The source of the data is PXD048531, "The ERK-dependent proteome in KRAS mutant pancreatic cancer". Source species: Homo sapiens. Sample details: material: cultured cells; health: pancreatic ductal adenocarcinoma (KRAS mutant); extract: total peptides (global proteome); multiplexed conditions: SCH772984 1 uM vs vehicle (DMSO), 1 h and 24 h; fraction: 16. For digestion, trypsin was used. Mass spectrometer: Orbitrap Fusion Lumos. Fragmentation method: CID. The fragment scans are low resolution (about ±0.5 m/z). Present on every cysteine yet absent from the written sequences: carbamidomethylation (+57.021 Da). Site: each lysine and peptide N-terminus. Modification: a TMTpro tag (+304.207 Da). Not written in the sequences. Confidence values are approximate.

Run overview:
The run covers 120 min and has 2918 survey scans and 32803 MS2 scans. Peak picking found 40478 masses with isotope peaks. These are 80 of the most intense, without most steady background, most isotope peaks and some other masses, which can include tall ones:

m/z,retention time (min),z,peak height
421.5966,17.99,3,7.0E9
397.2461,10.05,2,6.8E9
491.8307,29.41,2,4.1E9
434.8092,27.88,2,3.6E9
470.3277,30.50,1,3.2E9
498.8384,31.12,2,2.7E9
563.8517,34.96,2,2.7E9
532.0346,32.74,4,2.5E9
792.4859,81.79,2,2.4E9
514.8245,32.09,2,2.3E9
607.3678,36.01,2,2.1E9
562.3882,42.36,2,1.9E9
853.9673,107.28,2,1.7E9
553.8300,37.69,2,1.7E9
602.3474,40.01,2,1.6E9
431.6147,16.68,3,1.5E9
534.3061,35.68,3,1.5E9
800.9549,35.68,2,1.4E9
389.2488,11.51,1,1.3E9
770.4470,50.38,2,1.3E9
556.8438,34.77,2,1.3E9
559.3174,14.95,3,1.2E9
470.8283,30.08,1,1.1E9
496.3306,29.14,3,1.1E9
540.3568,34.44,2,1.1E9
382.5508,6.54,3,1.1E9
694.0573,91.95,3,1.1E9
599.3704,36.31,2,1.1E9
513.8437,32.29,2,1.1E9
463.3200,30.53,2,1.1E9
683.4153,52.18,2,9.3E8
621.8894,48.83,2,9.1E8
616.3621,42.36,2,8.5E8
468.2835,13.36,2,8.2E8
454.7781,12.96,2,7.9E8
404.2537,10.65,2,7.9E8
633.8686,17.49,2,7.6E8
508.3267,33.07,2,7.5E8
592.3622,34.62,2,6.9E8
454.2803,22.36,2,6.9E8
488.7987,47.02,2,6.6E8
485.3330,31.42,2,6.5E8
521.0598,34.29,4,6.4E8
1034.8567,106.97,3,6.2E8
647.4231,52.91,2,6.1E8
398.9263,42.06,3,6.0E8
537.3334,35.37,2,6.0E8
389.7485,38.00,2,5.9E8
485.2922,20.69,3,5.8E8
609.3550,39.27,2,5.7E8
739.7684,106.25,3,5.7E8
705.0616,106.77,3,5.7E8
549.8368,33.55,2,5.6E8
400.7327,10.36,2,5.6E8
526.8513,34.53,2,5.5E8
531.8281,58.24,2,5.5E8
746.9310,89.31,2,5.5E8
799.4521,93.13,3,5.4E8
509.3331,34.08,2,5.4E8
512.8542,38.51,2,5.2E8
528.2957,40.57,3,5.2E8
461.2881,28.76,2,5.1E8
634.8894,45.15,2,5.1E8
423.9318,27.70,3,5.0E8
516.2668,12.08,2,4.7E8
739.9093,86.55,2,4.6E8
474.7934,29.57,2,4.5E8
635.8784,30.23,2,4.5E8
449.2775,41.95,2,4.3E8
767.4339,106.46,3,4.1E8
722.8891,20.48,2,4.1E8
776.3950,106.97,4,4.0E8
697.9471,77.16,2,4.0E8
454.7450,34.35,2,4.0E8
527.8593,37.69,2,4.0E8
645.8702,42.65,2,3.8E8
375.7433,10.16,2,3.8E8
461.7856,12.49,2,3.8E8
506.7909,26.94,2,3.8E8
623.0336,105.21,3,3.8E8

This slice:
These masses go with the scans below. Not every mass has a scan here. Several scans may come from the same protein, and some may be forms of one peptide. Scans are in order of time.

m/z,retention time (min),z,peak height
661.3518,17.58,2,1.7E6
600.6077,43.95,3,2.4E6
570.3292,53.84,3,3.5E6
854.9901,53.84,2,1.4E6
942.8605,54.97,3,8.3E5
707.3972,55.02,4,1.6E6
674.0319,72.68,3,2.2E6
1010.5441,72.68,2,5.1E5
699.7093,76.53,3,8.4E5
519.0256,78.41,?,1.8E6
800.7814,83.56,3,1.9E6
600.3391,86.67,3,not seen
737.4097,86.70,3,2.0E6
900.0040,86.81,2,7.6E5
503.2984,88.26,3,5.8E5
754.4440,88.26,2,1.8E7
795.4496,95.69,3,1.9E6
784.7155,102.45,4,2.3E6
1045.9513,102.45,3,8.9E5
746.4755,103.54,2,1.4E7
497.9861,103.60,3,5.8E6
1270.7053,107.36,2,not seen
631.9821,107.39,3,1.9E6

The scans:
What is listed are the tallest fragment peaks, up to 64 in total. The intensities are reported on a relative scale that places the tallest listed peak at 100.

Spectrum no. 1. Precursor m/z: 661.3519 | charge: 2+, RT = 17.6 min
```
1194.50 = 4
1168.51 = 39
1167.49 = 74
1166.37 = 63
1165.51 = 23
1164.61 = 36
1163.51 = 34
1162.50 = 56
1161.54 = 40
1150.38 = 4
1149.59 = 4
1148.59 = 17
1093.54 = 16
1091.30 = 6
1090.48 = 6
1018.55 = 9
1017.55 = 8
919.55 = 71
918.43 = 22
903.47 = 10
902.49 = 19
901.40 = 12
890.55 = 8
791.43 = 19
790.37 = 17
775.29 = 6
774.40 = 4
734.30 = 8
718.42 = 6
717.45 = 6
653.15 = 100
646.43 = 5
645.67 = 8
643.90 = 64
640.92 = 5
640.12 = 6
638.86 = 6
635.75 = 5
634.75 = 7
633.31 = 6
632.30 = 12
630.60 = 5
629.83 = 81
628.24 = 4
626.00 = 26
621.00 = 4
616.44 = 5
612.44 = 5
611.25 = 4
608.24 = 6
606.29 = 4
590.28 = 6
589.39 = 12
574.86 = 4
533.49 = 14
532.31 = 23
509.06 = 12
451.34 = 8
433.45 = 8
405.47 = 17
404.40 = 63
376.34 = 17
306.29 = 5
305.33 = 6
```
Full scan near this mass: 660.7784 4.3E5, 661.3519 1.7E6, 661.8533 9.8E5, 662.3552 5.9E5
Peaks accounted for: [(790.37, "y8"), (918.43, "y9 +Q"), (404.40, "b1 +V"), (532.31, "b2 +Q"), (589.39, "b3 +G"), (717.45, "b5 +AG"), (774.40, "b6 +G"), (902.49, "b7 +Q"), (901.40, "y9-17"), (376.34, "a1"), (405.47, "b1 isotope"), (590.28, "b3 isotope"), (903.47, "b7 isotope")]
Call: VQGAGGQNMR
Confidence: firm

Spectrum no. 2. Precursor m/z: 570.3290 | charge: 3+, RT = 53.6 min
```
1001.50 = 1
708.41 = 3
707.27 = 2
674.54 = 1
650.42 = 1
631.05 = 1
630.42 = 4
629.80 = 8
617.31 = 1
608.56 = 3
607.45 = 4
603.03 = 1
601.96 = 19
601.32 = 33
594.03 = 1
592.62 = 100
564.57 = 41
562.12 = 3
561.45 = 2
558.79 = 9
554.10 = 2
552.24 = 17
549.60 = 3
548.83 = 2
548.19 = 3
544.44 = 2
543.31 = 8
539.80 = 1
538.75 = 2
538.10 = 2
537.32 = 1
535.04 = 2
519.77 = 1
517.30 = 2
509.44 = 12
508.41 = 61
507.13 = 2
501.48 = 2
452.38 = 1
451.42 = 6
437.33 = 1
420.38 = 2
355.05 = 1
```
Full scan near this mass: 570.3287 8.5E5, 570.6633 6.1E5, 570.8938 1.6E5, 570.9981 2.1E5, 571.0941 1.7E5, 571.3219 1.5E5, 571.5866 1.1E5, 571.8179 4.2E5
Peaks accounted for: [(451.42, "y1 +K"), (508.41, "y2 +G"), (607.45, "y3 +V"), (708.41, "y4 +T"), (548.19, "b3 +GGE"), (501.48, "b7^2"), (552.24, "b8^2 +T"), (601.32, "b9^2 +V"), (629.80, "b10^2 +G"), (592.62, "b9-18^2"), (564.57, "precursor-18^3"), (452.38, "y1 isotope"), (509.44, "y2 isotope")]
Call: GGEPDLQTVGK
Confidence: firm

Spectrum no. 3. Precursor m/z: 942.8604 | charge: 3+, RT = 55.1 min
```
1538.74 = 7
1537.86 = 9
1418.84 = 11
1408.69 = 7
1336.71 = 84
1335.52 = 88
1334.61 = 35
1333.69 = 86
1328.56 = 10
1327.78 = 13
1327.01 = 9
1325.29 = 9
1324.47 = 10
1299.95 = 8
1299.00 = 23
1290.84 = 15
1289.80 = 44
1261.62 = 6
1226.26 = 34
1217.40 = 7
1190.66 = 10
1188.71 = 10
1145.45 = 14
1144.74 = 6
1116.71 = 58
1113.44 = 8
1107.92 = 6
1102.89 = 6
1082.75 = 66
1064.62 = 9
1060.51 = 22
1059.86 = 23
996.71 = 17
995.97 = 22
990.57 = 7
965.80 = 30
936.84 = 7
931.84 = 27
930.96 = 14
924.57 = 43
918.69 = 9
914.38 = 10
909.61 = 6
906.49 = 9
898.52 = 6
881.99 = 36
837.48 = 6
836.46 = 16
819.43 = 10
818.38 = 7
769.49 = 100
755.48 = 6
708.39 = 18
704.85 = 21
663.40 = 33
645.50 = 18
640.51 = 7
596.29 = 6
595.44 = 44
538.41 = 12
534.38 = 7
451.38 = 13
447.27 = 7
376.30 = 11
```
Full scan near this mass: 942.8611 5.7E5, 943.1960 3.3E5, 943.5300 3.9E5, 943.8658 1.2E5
Peaks accounted for: [(451.38, "y1 +K"), (538.41, "y2 +S"), (595.44, "y3 +G"), (708.39, "y4 +L"), (836.46, "y5 +Q"), (965.80, "y6 +E"), (1064.62, "y7 +V"), (1289.80, "y9 +PQ"), (1418.84, "y10 +E"), (990.57, "y12^2 +KE"), (1082.75, "y14^2 +PS"), (1190.66, "y16^2 +SE"), (1226.26, "y17^2 +A"), (376.30, "b1 +A"), (447.27, "b2 +A"), (534.38, "b3 +S"), (663.40, "b4 +E"), (640.51, "b7^2 +PSK"), (1408.69, "b8 +E"), (704.85, "b8^2"), (1537.86, "b9 +E"), (769.49, "b9^2"), (881.99, "b11^2 +PQ"), (931.84, "b12^2 +V"), (995.97, "b13^2 +E"), (1060.51, "b14^2 +Q"), (1116.71, "b15^2 +L"), (1145.45, "b16^2 +G"), (1188.71, "b17^2 +S"), (1217.40, "y17-18^2"), (645.50, "y9^2 or b4-18"), (819.43, "a6 or y5-17"), (596.29, "y3 isotope"), (837.48, "y5 isotope"), (1290.84, "y9 isotope"), (1538.74, "b9 isotope")]
Call: AASEPSKEEPQVEQLGSK
Confidence: firm

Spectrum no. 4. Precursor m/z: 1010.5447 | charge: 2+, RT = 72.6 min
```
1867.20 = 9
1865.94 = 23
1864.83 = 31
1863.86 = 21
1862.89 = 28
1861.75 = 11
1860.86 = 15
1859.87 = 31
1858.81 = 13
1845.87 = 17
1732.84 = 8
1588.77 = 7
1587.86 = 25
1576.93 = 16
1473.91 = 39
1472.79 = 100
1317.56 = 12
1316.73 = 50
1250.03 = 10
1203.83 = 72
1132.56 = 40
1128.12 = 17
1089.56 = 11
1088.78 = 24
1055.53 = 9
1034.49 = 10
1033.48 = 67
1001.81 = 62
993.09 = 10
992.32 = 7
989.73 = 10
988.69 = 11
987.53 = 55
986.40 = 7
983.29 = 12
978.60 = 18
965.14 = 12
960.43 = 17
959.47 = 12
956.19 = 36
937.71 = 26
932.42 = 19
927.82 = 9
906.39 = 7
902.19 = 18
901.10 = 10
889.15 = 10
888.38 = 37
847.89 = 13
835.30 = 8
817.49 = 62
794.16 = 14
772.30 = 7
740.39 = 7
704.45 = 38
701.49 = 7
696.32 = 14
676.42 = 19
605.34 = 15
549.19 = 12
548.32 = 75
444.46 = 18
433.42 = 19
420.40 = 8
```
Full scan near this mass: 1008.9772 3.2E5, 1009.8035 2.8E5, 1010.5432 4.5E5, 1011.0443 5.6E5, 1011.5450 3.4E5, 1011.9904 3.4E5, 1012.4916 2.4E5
Peaks accounted for: [(444.46, "y4"), (701.49, "y6 +QE"), (772.30, "y7 +A"), (932.42, "y8 +C"), (1033.48, "y9 +T"), (1132.56, "y10 +V"), (1203.83, "y11 +A"), (1316.73, "y12 +L"), (1472.79, "y14 +GV"), (1587.86, "y15 +D"), (433.42, "b1 +Q"), (548.32, "b2 +D"), (605.34, "b3 +G"), (704.45, "b4 +V"), (817.49, "b5 +L"), (888.38, "b6 +A"), (987.53, "b7 +V"), (1088.78, "b8 +T"), (1576.93, "b12"), (1732.84, "b14 +GV"), (1845.87, "b15 +I"), (676.42, "a4"), (1001.81, "precursor-18^2"), (549.19, "b2 isotope"), (988.69, "b7 isotope"), (1034.49, "y9 isotope"), (1317.56, "y12 isotope"), (1473.91, "y14 isotope"), (1588.77, "y15 isotope")]
Call: QDGVLAVTCAQEGVIR
Confidence: firm

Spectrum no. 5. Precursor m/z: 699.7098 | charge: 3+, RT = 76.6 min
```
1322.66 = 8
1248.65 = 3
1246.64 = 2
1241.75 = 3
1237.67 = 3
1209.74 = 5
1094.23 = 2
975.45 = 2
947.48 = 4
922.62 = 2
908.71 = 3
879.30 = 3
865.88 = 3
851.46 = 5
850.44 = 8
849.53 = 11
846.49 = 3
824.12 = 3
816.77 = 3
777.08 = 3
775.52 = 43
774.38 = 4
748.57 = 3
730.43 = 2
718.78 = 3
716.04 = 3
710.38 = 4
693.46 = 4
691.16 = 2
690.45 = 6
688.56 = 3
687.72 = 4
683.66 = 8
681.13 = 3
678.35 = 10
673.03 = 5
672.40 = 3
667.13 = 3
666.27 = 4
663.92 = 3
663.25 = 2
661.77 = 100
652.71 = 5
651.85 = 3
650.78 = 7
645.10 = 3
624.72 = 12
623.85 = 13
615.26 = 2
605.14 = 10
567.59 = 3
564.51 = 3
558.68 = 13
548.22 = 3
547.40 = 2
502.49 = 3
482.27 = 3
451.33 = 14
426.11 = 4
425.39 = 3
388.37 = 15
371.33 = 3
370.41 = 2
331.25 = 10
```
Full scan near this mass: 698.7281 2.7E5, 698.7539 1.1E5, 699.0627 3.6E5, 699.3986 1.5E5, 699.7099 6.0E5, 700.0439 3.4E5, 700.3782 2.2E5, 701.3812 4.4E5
Peaks accounted for: [(451.33, "y1 +K"), (564.51, "y2 +L"), (388.37, "y4^2 +NP"), (748.57, "b5"), (908.71, "b6 +C"), (1209.74, "b9 +N(deam)AD"), (605.14, "b9^2"), (1322.66, "b10 +I"), (331.25, "y3^2 or b4^2"), (661.77, "y3 or b10^2"), (775.52, "y4 or y11^2")]
Call: AGDISCN(deam)ADINPLK
Confidence: good

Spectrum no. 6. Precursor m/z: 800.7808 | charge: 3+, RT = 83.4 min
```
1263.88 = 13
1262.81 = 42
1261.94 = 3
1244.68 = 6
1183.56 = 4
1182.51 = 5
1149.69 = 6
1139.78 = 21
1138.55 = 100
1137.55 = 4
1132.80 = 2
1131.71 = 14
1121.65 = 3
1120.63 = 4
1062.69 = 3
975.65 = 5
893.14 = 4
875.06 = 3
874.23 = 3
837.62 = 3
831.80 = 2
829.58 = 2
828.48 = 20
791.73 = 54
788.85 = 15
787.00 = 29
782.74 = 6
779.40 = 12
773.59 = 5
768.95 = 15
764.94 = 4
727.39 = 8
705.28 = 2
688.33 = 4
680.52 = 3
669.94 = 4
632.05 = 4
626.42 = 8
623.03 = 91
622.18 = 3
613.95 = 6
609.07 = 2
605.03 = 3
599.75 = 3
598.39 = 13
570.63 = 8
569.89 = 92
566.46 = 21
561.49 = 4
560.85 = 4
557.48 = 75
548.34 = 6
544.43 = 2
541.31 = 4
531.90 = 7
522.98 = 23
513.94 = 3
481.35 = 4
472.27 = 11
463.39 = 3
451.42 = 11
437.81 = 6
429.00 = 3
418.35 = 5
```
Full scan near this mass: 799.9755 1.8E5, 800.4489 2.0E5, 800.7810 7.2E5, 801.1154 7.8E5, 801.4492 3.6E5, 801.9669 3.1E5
Peaks accounted for: [(451.42, "y1 +K"), (598.39, "y2 +M(ox)"), (727.39, "y3 +E"), (828.48, "y4 +T"), (1138.55, "y7 +PNV"), (569.89, "y7^2"), (626.42, "y8^2 +I"), (669.94, "y9^2 +S"), (418.35, "b1 +L"), (773.59, "b4 +NLQ"), (1062.69, "b7 +TST"), (1149.69, "b8 +S"), (1262.81, "b9 +I"), (632.05, "b9^2"), (680.52, "b10^2 +P"), (787.00, "b12^2 +NV"), (837.62, "b13^2 +T"), (975.65, "b15^2 +EM(ox)"), (1120.63, "y7-18"), (1131.71, "b8-18"), (566.46, "b8-18^2"), (623.03, "b9-18^2"), (829.58, "y4 isotope"), (1132.80, "b8-18 isotope"), (1263.88, "b9 isotope")]
Call: LNLQTSTSIPNVTEM(ox)K
Confidence: firm

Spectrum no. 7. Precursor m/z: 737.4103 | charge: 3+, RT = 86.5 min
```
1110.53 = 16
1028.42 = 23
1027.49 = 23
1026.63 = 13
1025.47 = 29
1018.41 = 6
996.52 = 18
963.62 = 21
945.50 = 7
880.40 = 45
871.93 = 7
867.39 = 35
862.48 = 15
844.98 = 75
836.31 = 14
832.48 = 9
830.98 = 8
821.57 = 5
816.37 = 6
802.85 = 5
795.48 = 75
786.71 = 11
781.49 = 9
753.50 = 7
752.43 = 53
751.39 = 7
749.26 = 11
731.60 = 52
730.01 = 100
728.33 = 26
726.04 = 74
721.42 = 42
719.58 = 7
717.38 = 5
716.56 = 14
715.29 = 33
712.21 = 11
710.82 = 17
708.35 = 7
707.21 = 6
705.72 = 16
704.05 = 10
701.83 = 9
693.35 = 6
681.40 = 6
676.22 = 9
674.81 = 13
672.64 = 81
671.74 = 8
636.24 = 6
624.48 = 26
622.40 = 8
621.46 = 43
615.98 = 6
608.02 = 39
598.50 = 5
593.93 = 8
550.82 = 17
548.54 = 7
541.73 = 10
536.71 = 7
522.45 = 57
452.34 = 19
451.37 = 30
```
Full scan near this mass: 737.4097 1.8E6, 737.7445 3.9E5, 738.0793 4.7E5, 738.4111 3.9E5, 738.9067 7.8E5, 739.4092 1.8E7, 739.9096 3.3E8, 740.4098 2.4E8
Peaks accounted for: [(451.37, "y1 +K"), (522.45, "y2 +A"), (621.46, "y3 +V"), (752.43, "y4 +M"), (867.39, "y5 +N(deam)"), (996.52, "y6 +E"), (1110.53, "y7 +N"), (624.48, "y8^2 +H"), (674.81, "y9^2 +T"), (862.48, "b5"), (963.62, "b6 +T"), (550.82, "b7^2 +H"), (608.02, "b8^2 +N"), (672.64, "b9^2 +E"), (730.01, "b10^2 +N(deam)"), (795.48, "b11^2 +M"), (844.98, "b12^2 +V"), (880.40, "b13^2 or y13^2"), (622.40, "y3 isotope"), (753.50, "y4 isotope")]
Call: FPSLLTHNEN(deam)MVAK
Confidence: firm

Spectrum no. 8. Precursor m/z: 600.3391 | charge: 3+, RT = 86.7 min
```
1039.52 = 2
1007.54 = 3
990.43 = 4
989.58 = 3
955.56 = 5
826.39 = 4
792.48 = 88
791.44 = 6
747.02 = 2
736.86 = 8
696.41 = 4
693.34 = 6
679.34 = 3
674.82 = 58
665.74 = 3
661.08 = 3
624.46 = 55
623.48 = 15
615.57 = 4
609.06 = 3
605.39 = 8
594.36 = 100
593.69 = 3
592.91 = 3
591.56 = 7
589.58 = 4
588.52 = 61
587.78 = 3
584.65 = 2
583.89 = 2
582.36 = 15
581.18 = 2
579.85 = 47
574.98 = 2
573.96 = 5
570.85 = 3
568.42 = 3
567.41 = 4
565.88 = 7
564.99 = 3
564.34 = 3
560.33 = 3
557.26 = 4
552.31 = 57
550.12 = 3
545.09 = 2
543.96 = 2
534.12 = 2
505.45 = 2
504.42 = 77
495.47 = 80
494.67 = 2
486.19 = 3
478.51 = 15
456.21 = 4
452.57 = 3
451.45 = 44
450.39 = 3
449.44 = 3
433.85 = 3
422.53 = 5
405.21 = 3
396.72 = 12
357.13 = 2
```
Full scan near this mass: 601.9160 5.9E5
Peaks accounted for: [(451.45, "y1 +K"), (623.48, "y3 +AT"), (1007.54, "y6 +PTW"), (504.42, "y6^2"), (693.34, "b3 +CDL"), (792.48, "b4 +V"), (396.72, "b4^2"), (624.46, "b8^2"), (674.82, "b9^2 +T"), (579.85, "b7-18^2"), (495.47, "y6-18^2 or b6^2"), (552.31, "y2 or a2"), (594.36, "precursor-18^3"), (452.57, "y1 isotope")]
Call: CDLVPTWATK
Confidence: firm

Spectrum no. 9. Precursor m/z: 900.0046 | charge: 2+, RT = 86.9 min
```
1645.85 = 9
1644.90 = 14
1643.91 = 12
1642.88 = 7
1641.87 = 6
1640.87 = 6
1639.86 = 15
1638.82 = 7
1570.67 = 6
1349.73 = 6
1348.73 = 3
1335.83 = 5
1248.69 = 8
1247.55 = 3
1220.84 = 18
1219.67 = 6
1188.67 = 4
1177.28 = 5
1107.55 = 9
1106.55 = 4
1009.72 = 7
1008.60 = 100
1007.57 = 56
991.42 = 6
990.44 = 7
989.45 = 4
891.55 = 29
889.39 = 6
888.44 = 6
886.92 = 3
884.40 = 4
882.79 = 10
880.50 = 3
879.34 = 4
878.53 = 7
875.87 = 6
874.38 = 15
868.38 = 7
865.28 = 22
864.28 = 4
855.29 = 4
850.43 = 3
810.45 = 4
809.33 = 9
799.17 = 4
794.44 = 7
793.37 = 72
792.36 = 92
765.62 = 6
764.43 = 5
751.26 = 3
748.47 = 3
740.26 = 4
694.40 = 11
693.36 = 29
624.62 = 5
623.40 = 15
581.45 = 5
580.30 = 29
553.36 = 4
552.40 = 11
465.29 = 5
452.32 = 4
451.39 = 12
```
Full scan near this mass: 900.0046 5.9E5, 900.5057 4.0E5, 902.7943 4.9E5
The same neutral mass as scan 8, in a different charge state and at about the same time. The peaks in common include that scan's b3, b4, y1, y3 and y6.
Peaks accounted for: [(451.39, "y1 +K"), (552.40, "y2 +T"), (623.40, "y3 +A"), (809.33, "y4 +W"), (1007.57, "y6 +PT"), (1106.55, "y7 +V"), (465.29, "b1 +C"), (580.30, "b2 +D"), (693.36, "b3 +L"), (792.36, "b4 +V"), (889.39, "b5 +P"), (990.44, "b6 +T"), (1247.55, "b8 +WA"), (1348.73, "b9 +T"), (764.43, "a4"), (452.32, "y1 isotope"), (553.36, "y2 isotope"), (581.45, "b2 isotope"), (694.40, "b3 isotope"), (810.45, "y4 isotope")]
Call: CDLVPTWATK
Confidence: firm

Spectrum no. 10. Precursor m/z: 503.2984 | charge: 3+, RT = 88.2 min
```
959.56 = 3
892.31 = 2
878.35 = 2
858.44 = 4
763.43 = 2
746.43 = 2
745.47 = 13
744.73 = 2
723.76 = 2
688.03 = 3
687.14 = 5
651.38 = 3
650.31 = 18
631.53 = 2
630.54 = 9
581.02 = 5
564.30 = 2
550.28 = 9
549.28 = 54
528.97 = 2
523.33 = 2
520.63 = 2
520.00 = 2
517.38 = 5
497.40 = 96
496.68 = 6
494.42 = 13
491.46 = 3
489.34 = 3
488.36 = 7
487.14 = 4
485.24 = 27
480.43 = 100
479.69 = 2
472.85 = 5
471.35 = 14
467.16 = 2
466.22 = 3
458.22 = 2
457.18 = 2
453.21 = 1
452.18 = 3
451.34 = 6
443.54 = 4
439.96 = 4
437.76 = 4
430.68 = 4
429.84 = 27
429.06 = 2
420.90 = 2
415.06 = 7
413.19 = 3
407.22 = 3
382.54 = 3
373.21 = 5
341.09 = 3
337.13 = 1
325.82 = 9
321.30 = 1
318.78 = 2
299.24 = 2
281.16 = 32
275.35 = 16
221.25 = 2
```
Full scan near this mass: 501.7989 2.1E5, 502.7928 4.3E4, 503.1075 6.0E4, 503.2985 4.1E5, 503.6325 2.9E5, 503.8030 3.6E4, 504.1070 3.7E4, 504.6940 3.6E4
Peaks accounted for: [(549.28, "y4"), (275.35, "y4^2"), (650.31, "y5 +T"), (325.82, "y5^2"), (763.43, "y6 +L"), (439.96, "y7^2 +D"), (517.38, "b2 +VI"), (630.54, "b3 +L"), (745.47, "b4 +D"), (429.84, "b5^2 +L"), (959.56, "b6 +T"), (480.43, "b6^2"), (528.97, "b7^2 +P"), (471.35, "b6-18^2"), (497.40, "precursor-18^3"), (550.28, "y4 isotope"), (631.53, "b3 isotope"), (651.38, "y5 isotope"), (746.43, "b4 isotope")]
Call: VILDLTPNYR
Confidence: firm

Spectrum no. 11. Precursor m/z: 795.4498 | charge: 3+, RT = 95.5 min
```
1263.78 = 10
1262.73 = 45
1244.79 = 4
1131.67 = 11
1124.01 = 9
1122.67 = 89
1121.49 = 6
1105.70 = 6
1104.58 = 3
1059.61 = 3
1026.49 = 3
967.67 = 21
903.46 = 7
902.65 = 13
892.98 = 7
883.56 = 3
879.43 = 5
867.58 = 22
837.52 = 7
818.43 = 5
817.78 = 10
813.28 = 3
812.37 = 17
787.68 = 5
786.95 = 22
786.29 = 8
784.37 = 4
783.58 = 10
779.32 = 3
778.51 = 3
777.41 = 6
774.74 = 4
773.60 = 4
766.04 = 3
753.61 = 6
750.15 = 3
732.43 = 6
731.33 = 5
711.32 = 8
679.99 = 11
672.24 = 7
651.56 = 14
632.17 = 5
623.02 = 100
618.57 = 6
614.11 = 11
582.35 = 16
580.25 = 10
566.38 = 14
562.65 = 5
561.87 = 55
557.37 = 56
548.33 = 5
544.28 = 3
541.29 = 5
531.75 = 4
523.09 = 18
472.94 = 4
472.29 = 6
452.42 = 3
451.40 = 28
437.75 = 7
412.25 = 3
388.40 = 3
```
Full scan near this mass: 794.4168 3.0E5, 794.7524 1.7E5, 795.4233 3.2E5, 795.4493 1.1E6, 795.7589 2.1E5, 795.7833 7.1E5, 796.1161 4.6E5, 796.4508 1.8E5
Relative to scan 6, this peptide measures about 15.99 Da lighter. Shared peaks include that scan's b4, b9, b12^2, b13^2 and y1. Shifted by that mass, divided by the ion's charge: scan 6's b15^2 to 967.67, y2 to 582.35, y3 to 711.32, y4 to 812.37, y7 to 1122.67.
Peaks accounted for: [(451.40, "y1 +K"), (582.35, "y2 +M"), (711.32, "y3 +E"), (812.37, "y4 +T"), (1122.67, "y7 +PNV"), (561.87, "y7^2"), (618.57, "y8^2 +I"), (773.60, "b4"), (1262.73, "b9"), (786.95, "b12^2 +PNV"), (837.52, "b13^2 +T"), (967.67, "b15^2 +EM"), (1104.58, "y7-18"), (1131.67, "b8-18"), (566.38, "b8-18^2"), (623.02, "b9-18^2"), (452.42, "y1 isotope"), (813.28, "y4 isotope"), (1263.78, "b9 isotope")]
Call: LNLQTSTSIPNVTEMK
Confidence: good

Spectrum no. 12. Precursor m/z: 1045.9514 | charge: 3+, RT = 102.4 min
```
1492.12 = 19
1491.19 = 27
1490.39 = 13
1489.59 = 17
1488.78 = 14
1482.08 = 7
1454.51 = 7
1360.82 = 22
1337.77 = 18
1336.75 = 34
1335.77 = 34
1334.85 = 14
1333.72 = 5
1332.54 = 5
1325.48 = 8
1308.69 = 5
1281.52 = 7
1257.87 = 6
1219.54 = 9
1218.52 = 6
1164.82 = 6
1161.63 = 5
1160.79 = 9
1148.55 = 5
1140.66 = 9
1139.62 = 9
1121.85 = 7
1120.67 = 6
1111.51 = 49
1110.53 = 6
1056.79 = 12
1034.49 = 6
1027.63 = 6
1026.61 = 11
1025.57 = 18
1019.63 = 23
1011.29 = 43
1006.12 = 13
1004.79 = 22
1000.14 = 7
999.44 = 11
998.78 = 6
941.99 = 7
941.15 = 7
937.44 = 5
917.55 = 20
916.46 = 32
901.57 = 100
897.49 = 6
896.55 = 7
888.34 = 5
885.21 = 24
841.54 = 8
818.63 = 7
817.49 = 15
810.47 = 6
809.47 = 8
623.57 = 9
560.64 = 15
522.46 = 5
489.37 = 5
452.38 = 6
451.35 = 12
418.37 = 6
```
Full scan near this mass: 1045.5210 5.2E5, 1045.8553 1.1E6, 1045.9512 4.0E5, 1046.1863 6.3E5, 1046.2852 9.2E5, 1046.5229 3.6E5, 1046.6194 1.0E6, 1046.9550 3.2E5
Peaks accounted for: [(841.54, "y7"), (1025.57, "y9 +PS"), (1139.62, "y10 +N"), (1335.77, "y12 +PV"), (418.37, "b1 +I"), (489.37, "b2 +A"), (817.49, "b5 +AQE"), (916.46, "b6 +V"), (999.44, "b13^2"), (1360.82, "b20^2"), (818.63, "b5 isotope"), (917.55, "b6 isotope"), (1026.61, "y9 isotope"), (1336.75, "y12 isotope")]
Call: IAAQEVPIEIKPVNPSPLSQLQR
Confidence: firm

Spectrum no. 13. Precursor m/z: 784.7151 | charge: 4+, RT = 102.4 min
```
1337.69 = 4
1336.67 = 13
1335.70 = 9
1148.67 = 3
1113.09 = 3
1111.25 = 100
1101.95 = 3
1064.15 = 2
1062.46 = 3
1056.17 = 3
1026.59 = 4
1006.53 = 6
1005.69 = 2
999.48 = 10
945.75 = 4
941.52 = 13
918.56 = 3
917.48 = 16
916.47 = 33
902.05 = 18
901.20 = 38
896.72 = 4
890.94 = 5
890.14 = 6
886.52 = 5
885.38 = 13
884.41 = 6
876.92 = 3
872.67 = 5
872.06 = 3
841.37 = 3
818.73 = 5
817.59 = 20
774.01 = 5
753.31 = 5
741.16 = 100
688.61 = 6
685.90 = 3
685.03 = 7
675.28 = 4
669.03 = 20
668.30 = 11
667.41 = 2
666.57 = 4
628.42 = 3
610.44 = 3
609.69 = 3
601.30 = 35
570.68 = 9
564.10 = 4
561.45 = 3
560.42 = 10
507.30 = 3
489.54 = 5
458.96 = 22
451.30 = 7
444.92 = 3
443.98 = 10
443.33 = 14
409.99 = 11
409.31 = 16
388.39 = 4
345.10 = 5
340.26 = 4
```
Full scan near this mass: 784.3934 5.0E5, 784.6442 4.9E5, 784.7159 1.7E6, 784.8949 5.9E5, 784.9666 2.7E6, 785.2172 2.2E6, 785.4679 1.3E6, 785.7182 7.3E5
Same neutral mass as scan 12, in a different charge state and at about the same time. Recurring here: scan 12's b2, b5, b6, b13^2 and y12.
Peaks accounted for: [(570.68, "y10^2"), (1335.70, "y12 +PV"), (668.30, "y12^2"), (941.52, "y14^2 +IK"), (1005.69, "y15^2 +E"), (1062.46, "y16^2 +I"), (741.16, "y17^3 +P"), (489.54, "b2 +IA"), (560.42, "b3 +A"), (688.61, "b4 +Q"), (817.59, "b5 +E"), (409.31, "b5^2"), (916.47, "b6 +V"), (458.96, "b6^2"), (901.20, "b11^2"), (999.48, "b13^2 +PV"), (1056.17, "b14^2 +N"), (561.45, "b3 isotope"), (818.73, "b5 isotope"), (917.48, "b6 isotope")]
Call: IAAQEVPIEIKPVNPSPLSQLQR
Confidence: firm

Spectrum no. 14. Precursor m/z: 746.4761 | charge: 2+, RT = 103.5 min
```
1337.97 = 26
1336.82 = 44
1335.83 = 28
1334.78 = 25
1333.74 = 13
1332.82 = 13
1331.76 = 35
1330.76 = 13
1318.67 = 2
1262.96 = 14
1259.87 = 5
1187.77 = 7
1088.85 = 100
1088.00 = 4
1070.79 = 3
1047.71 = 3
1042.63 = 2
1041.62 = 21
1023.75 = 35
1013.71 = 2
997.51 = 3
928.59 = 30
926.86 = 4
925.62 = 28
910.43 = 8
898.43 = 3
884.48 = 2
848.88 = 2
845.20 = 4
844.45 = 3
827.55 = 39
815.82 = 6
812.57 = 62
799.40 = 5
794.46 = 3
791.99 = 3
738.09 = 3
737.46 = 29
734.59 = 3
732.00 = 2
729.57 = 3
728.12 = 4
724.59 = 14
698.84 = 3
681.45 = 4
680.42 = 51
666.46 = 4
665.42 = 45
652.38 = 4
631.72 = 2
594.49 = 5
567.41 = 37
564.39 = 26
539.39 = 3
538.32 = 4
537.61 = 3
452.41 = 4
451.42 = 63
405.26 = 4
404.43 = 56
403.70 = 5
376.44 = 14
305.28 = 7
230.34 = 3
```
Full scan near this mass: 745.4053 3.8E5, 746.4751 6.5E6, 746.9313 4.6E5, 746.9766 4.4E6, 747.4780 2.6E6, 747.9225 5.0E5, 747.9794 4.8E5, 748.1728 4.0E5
Peaks accounted for: [(451.42, "y1 +K"), (564.39, "y2 +I"), (665.42, "y3 +T"), (812.57, "y4 +F"), (925.62, "y5 +L"), (1088.85, "y6 +Y"), (404.43, "b1 +V"), (567.41, "b2 +Y"), (680.42, "b3 +L"), (827.55, "b4 +F"), (928.59, "b5 +T"), (1041.62, "b6 +I"), (794.46, "y4-18"), (1070.79, "y6-18"), (1023.75, "b6-18"), (376.44, "a1"), (652.38, "a3"), (1013.71, "a6"), (737.46, "precursor-18^2"), (405.26, "b1 isotope"), (452.41, "y1 isotope"), (666.46, "y3 isotope"), (681.45, "b3 isotope"), (1042.63, "b6 isotope")]
Call: VYLFTIK
Confidence: firm

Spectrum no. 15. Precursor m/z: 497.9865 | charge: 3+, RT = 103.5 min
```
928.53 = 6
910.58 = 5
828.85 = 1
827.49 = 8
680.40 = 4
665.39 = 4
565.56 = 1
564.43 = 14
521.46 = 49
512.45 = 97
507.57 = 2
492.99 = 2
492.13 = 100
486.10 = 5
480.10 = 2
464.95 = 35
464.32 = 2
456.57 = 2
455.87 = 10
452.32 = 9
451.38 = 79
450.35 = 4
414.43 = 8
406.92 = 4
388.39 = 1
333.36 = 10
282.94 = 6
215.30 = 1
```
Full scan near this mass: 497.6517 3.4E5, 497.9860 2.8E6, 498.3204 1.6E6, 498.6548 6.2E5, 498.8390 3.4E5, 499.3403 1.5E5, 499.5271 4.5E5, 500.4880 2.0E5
Same neutral mass as scan 14, at another charge and at about the same time. The peaks in common include scan 14's b3, b4, b5, y1, y2 and y3.
Peaks accounted for: [(451.38, "y1 +K"), (564.43, "y2 +I"), (282.94, "y2^2"), (665.39, "y3 +T"), (333.36, "y3^2"), (406.92, "y4^2 +F"), (680.40, "b3 +VYL"), (827.49, "b4 +F"), (414.43, "b4^2"), (928.53, "b5 +T"), (464.95, "b5^2"), (521.46, "b6^2 +I"), (910.58, "b5-18"), (455.87, "b5-18^2"), (512.45, "b6-18^2"), (492.13, "precursor-18^3"), (452.32, "y1 isotope"), (565.56, "y2 isotope")]
Call: VYLFTIK
Confidence: firm

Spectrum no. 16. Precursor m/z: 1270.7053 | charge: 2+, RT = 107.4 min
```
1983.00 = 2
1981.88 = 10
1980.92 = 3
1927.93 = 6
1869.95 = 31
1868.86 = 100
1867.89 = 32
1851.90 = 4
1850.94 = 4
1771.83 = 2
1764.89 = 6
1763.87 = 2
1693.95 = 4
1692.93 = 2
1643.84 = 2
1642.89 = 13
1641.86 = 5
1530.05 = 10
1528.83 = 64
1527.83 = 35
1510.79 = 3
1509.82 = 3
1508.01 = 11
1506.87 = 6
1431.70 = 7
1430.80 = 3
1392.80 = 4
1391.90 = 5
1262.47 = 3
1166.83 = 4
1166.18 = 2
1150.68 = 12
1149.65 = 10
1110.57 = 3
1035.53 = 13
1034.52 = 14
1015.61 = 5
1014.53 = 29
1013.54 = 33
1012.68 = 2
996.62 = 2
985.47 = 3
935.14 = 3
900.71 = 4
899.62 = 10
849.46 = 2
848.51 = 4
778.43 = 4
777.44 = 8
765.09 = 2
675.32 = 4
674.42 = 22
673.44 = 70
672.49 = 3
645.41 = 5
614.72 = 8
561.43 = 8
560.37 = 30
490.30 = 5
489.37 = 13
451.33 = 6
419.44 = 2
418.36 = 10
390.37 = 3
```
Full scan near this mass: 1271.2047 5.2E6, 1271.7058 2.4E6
Peaks accounted for: [(451.33, "y1 +K"), (777.44, "y3 +YY"), (848.51, "y4 +A"), (1034.52, "y5 +W"), (1149.65, "y6 +D"), (1430.80, "y9 +PAI"), (1527.83, "y10 +P"), (1641.86, "y11 +N"), (1867.89, "y13 +PE"), (1980.92, "y14 +L"), (418.36, "b1 +L"), (489.37, "b2 +A"), (560.37, "b3 +A"), (673.44, "b4 +L"), (899.62, "b6 +PE"), (1013.54, "b7 +N"), (1110.57, "b8 +P"), (1391.90, "b11 +PAI"), (1506.87, "b12 +D"), (1692.93, "b13 +W"), (1763.87, "b14 +A"), (1509.82, "y10-18"), (1510.79, "y10-17"), (1850.94, "y13-17"), (996.62, "b7-17"), (390.37, "a1"), (645.41, "a4"), (985.47, "a7"), (419.44, "b1 isotope"), (490.30, "b2 isotope"), (561.43, "b3 isotope"), (674.42, "b4 isotope"), (778.43, "y3 isotope"), (849.46, "y4 isotope"), (900.71, "b6 isotope"), (1392.80, "b11 isotope"), (1851.90, "y13-17 isotope")]
Call: LAALPENPPAIDWAYYK
Confidence: firm

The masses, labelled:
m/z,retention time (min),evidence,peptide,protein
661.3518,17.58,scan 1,VQGAGGQNMR,GNL2
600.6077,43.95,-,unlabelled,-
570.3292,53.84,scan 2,GGEPDLQTVGK,GNL2
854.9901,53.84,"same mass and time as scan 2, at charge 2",GGEPDLQTVGK,GNL2
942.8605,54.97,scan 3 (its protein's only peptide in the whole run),AASEPSKEEPQVEQLGSK,C6orf47 (rests on one peptide)
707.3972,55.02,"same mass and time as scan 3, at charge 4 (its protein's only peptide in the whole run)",AASEPSKEEPQVEQLGSK,C6orf47 (rests on one peptide)
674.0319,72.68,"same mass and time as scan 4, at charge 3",QDGVLAVTCAQEGVIR,ACOT8
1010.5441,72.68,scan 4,QDGVLAVTCAQEGVIR,ACOT8
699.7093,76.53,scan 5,AGDISCN(deam)ADINPLK,ITGA2
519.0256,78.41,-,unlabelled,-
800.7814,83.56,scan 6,LNLQTSTSIPNVTEM(ox)K,ITGA2
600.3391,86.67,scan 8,CDLVPTWATK,GNL2
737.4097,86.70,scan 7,FPSLLTHNEN(deam)MVAK,RPL10A
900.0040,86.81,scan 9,CDLVPTWATK,GNL2
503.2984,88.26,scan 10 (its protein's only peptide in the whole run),VILDLTPNYR,SLC3A2 (rests on one peptide)
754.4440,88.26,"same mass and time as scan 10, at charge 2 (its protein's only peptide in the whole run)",VILDLTPNYR,SLC3A2 (rests on one peptide)
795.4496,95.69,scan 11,LNLQTSTSIPNVTEMK,ITGA2
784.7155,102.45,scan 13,IAAQEVPIEIKPVNPSPLSQLQR,ACOT8
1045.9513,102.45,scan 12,IAAQEVPIEIKPVNPSPLSQLQR,ACOT8
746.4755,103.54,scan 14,VYLFTIK,ITGA2
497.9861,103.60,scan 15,VYLFTIK,ITGA2
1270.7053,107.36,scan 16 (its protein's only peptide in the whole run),LAALPENPPAIDWAYYK,ATP5PD (rests on one peptide)
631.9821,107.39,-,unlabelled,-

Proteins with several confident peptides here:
- Scans 1, 2, 8 and 9: 3 peptides of Nucleolar GTP-binding protein 2 (GNL2, Q13823). These scans cover residues 24-33, 257-266 and 435-445 of its 731 residues.
- Scans 4, 12 and 13: 2 peptides of Acyl-coenzyme A thioesterase 8 (ACOT8, O14734). These scans cover residues 178-200 and 294-309 of its 319 residues.
- Scans 5, 6, 11, 14 and 15: 3 peptides of Integrin alpha-2 (ITGA2, P17301). These scans cover residues 95-110, 527-533 and 1014-1027 of its 1181 residues.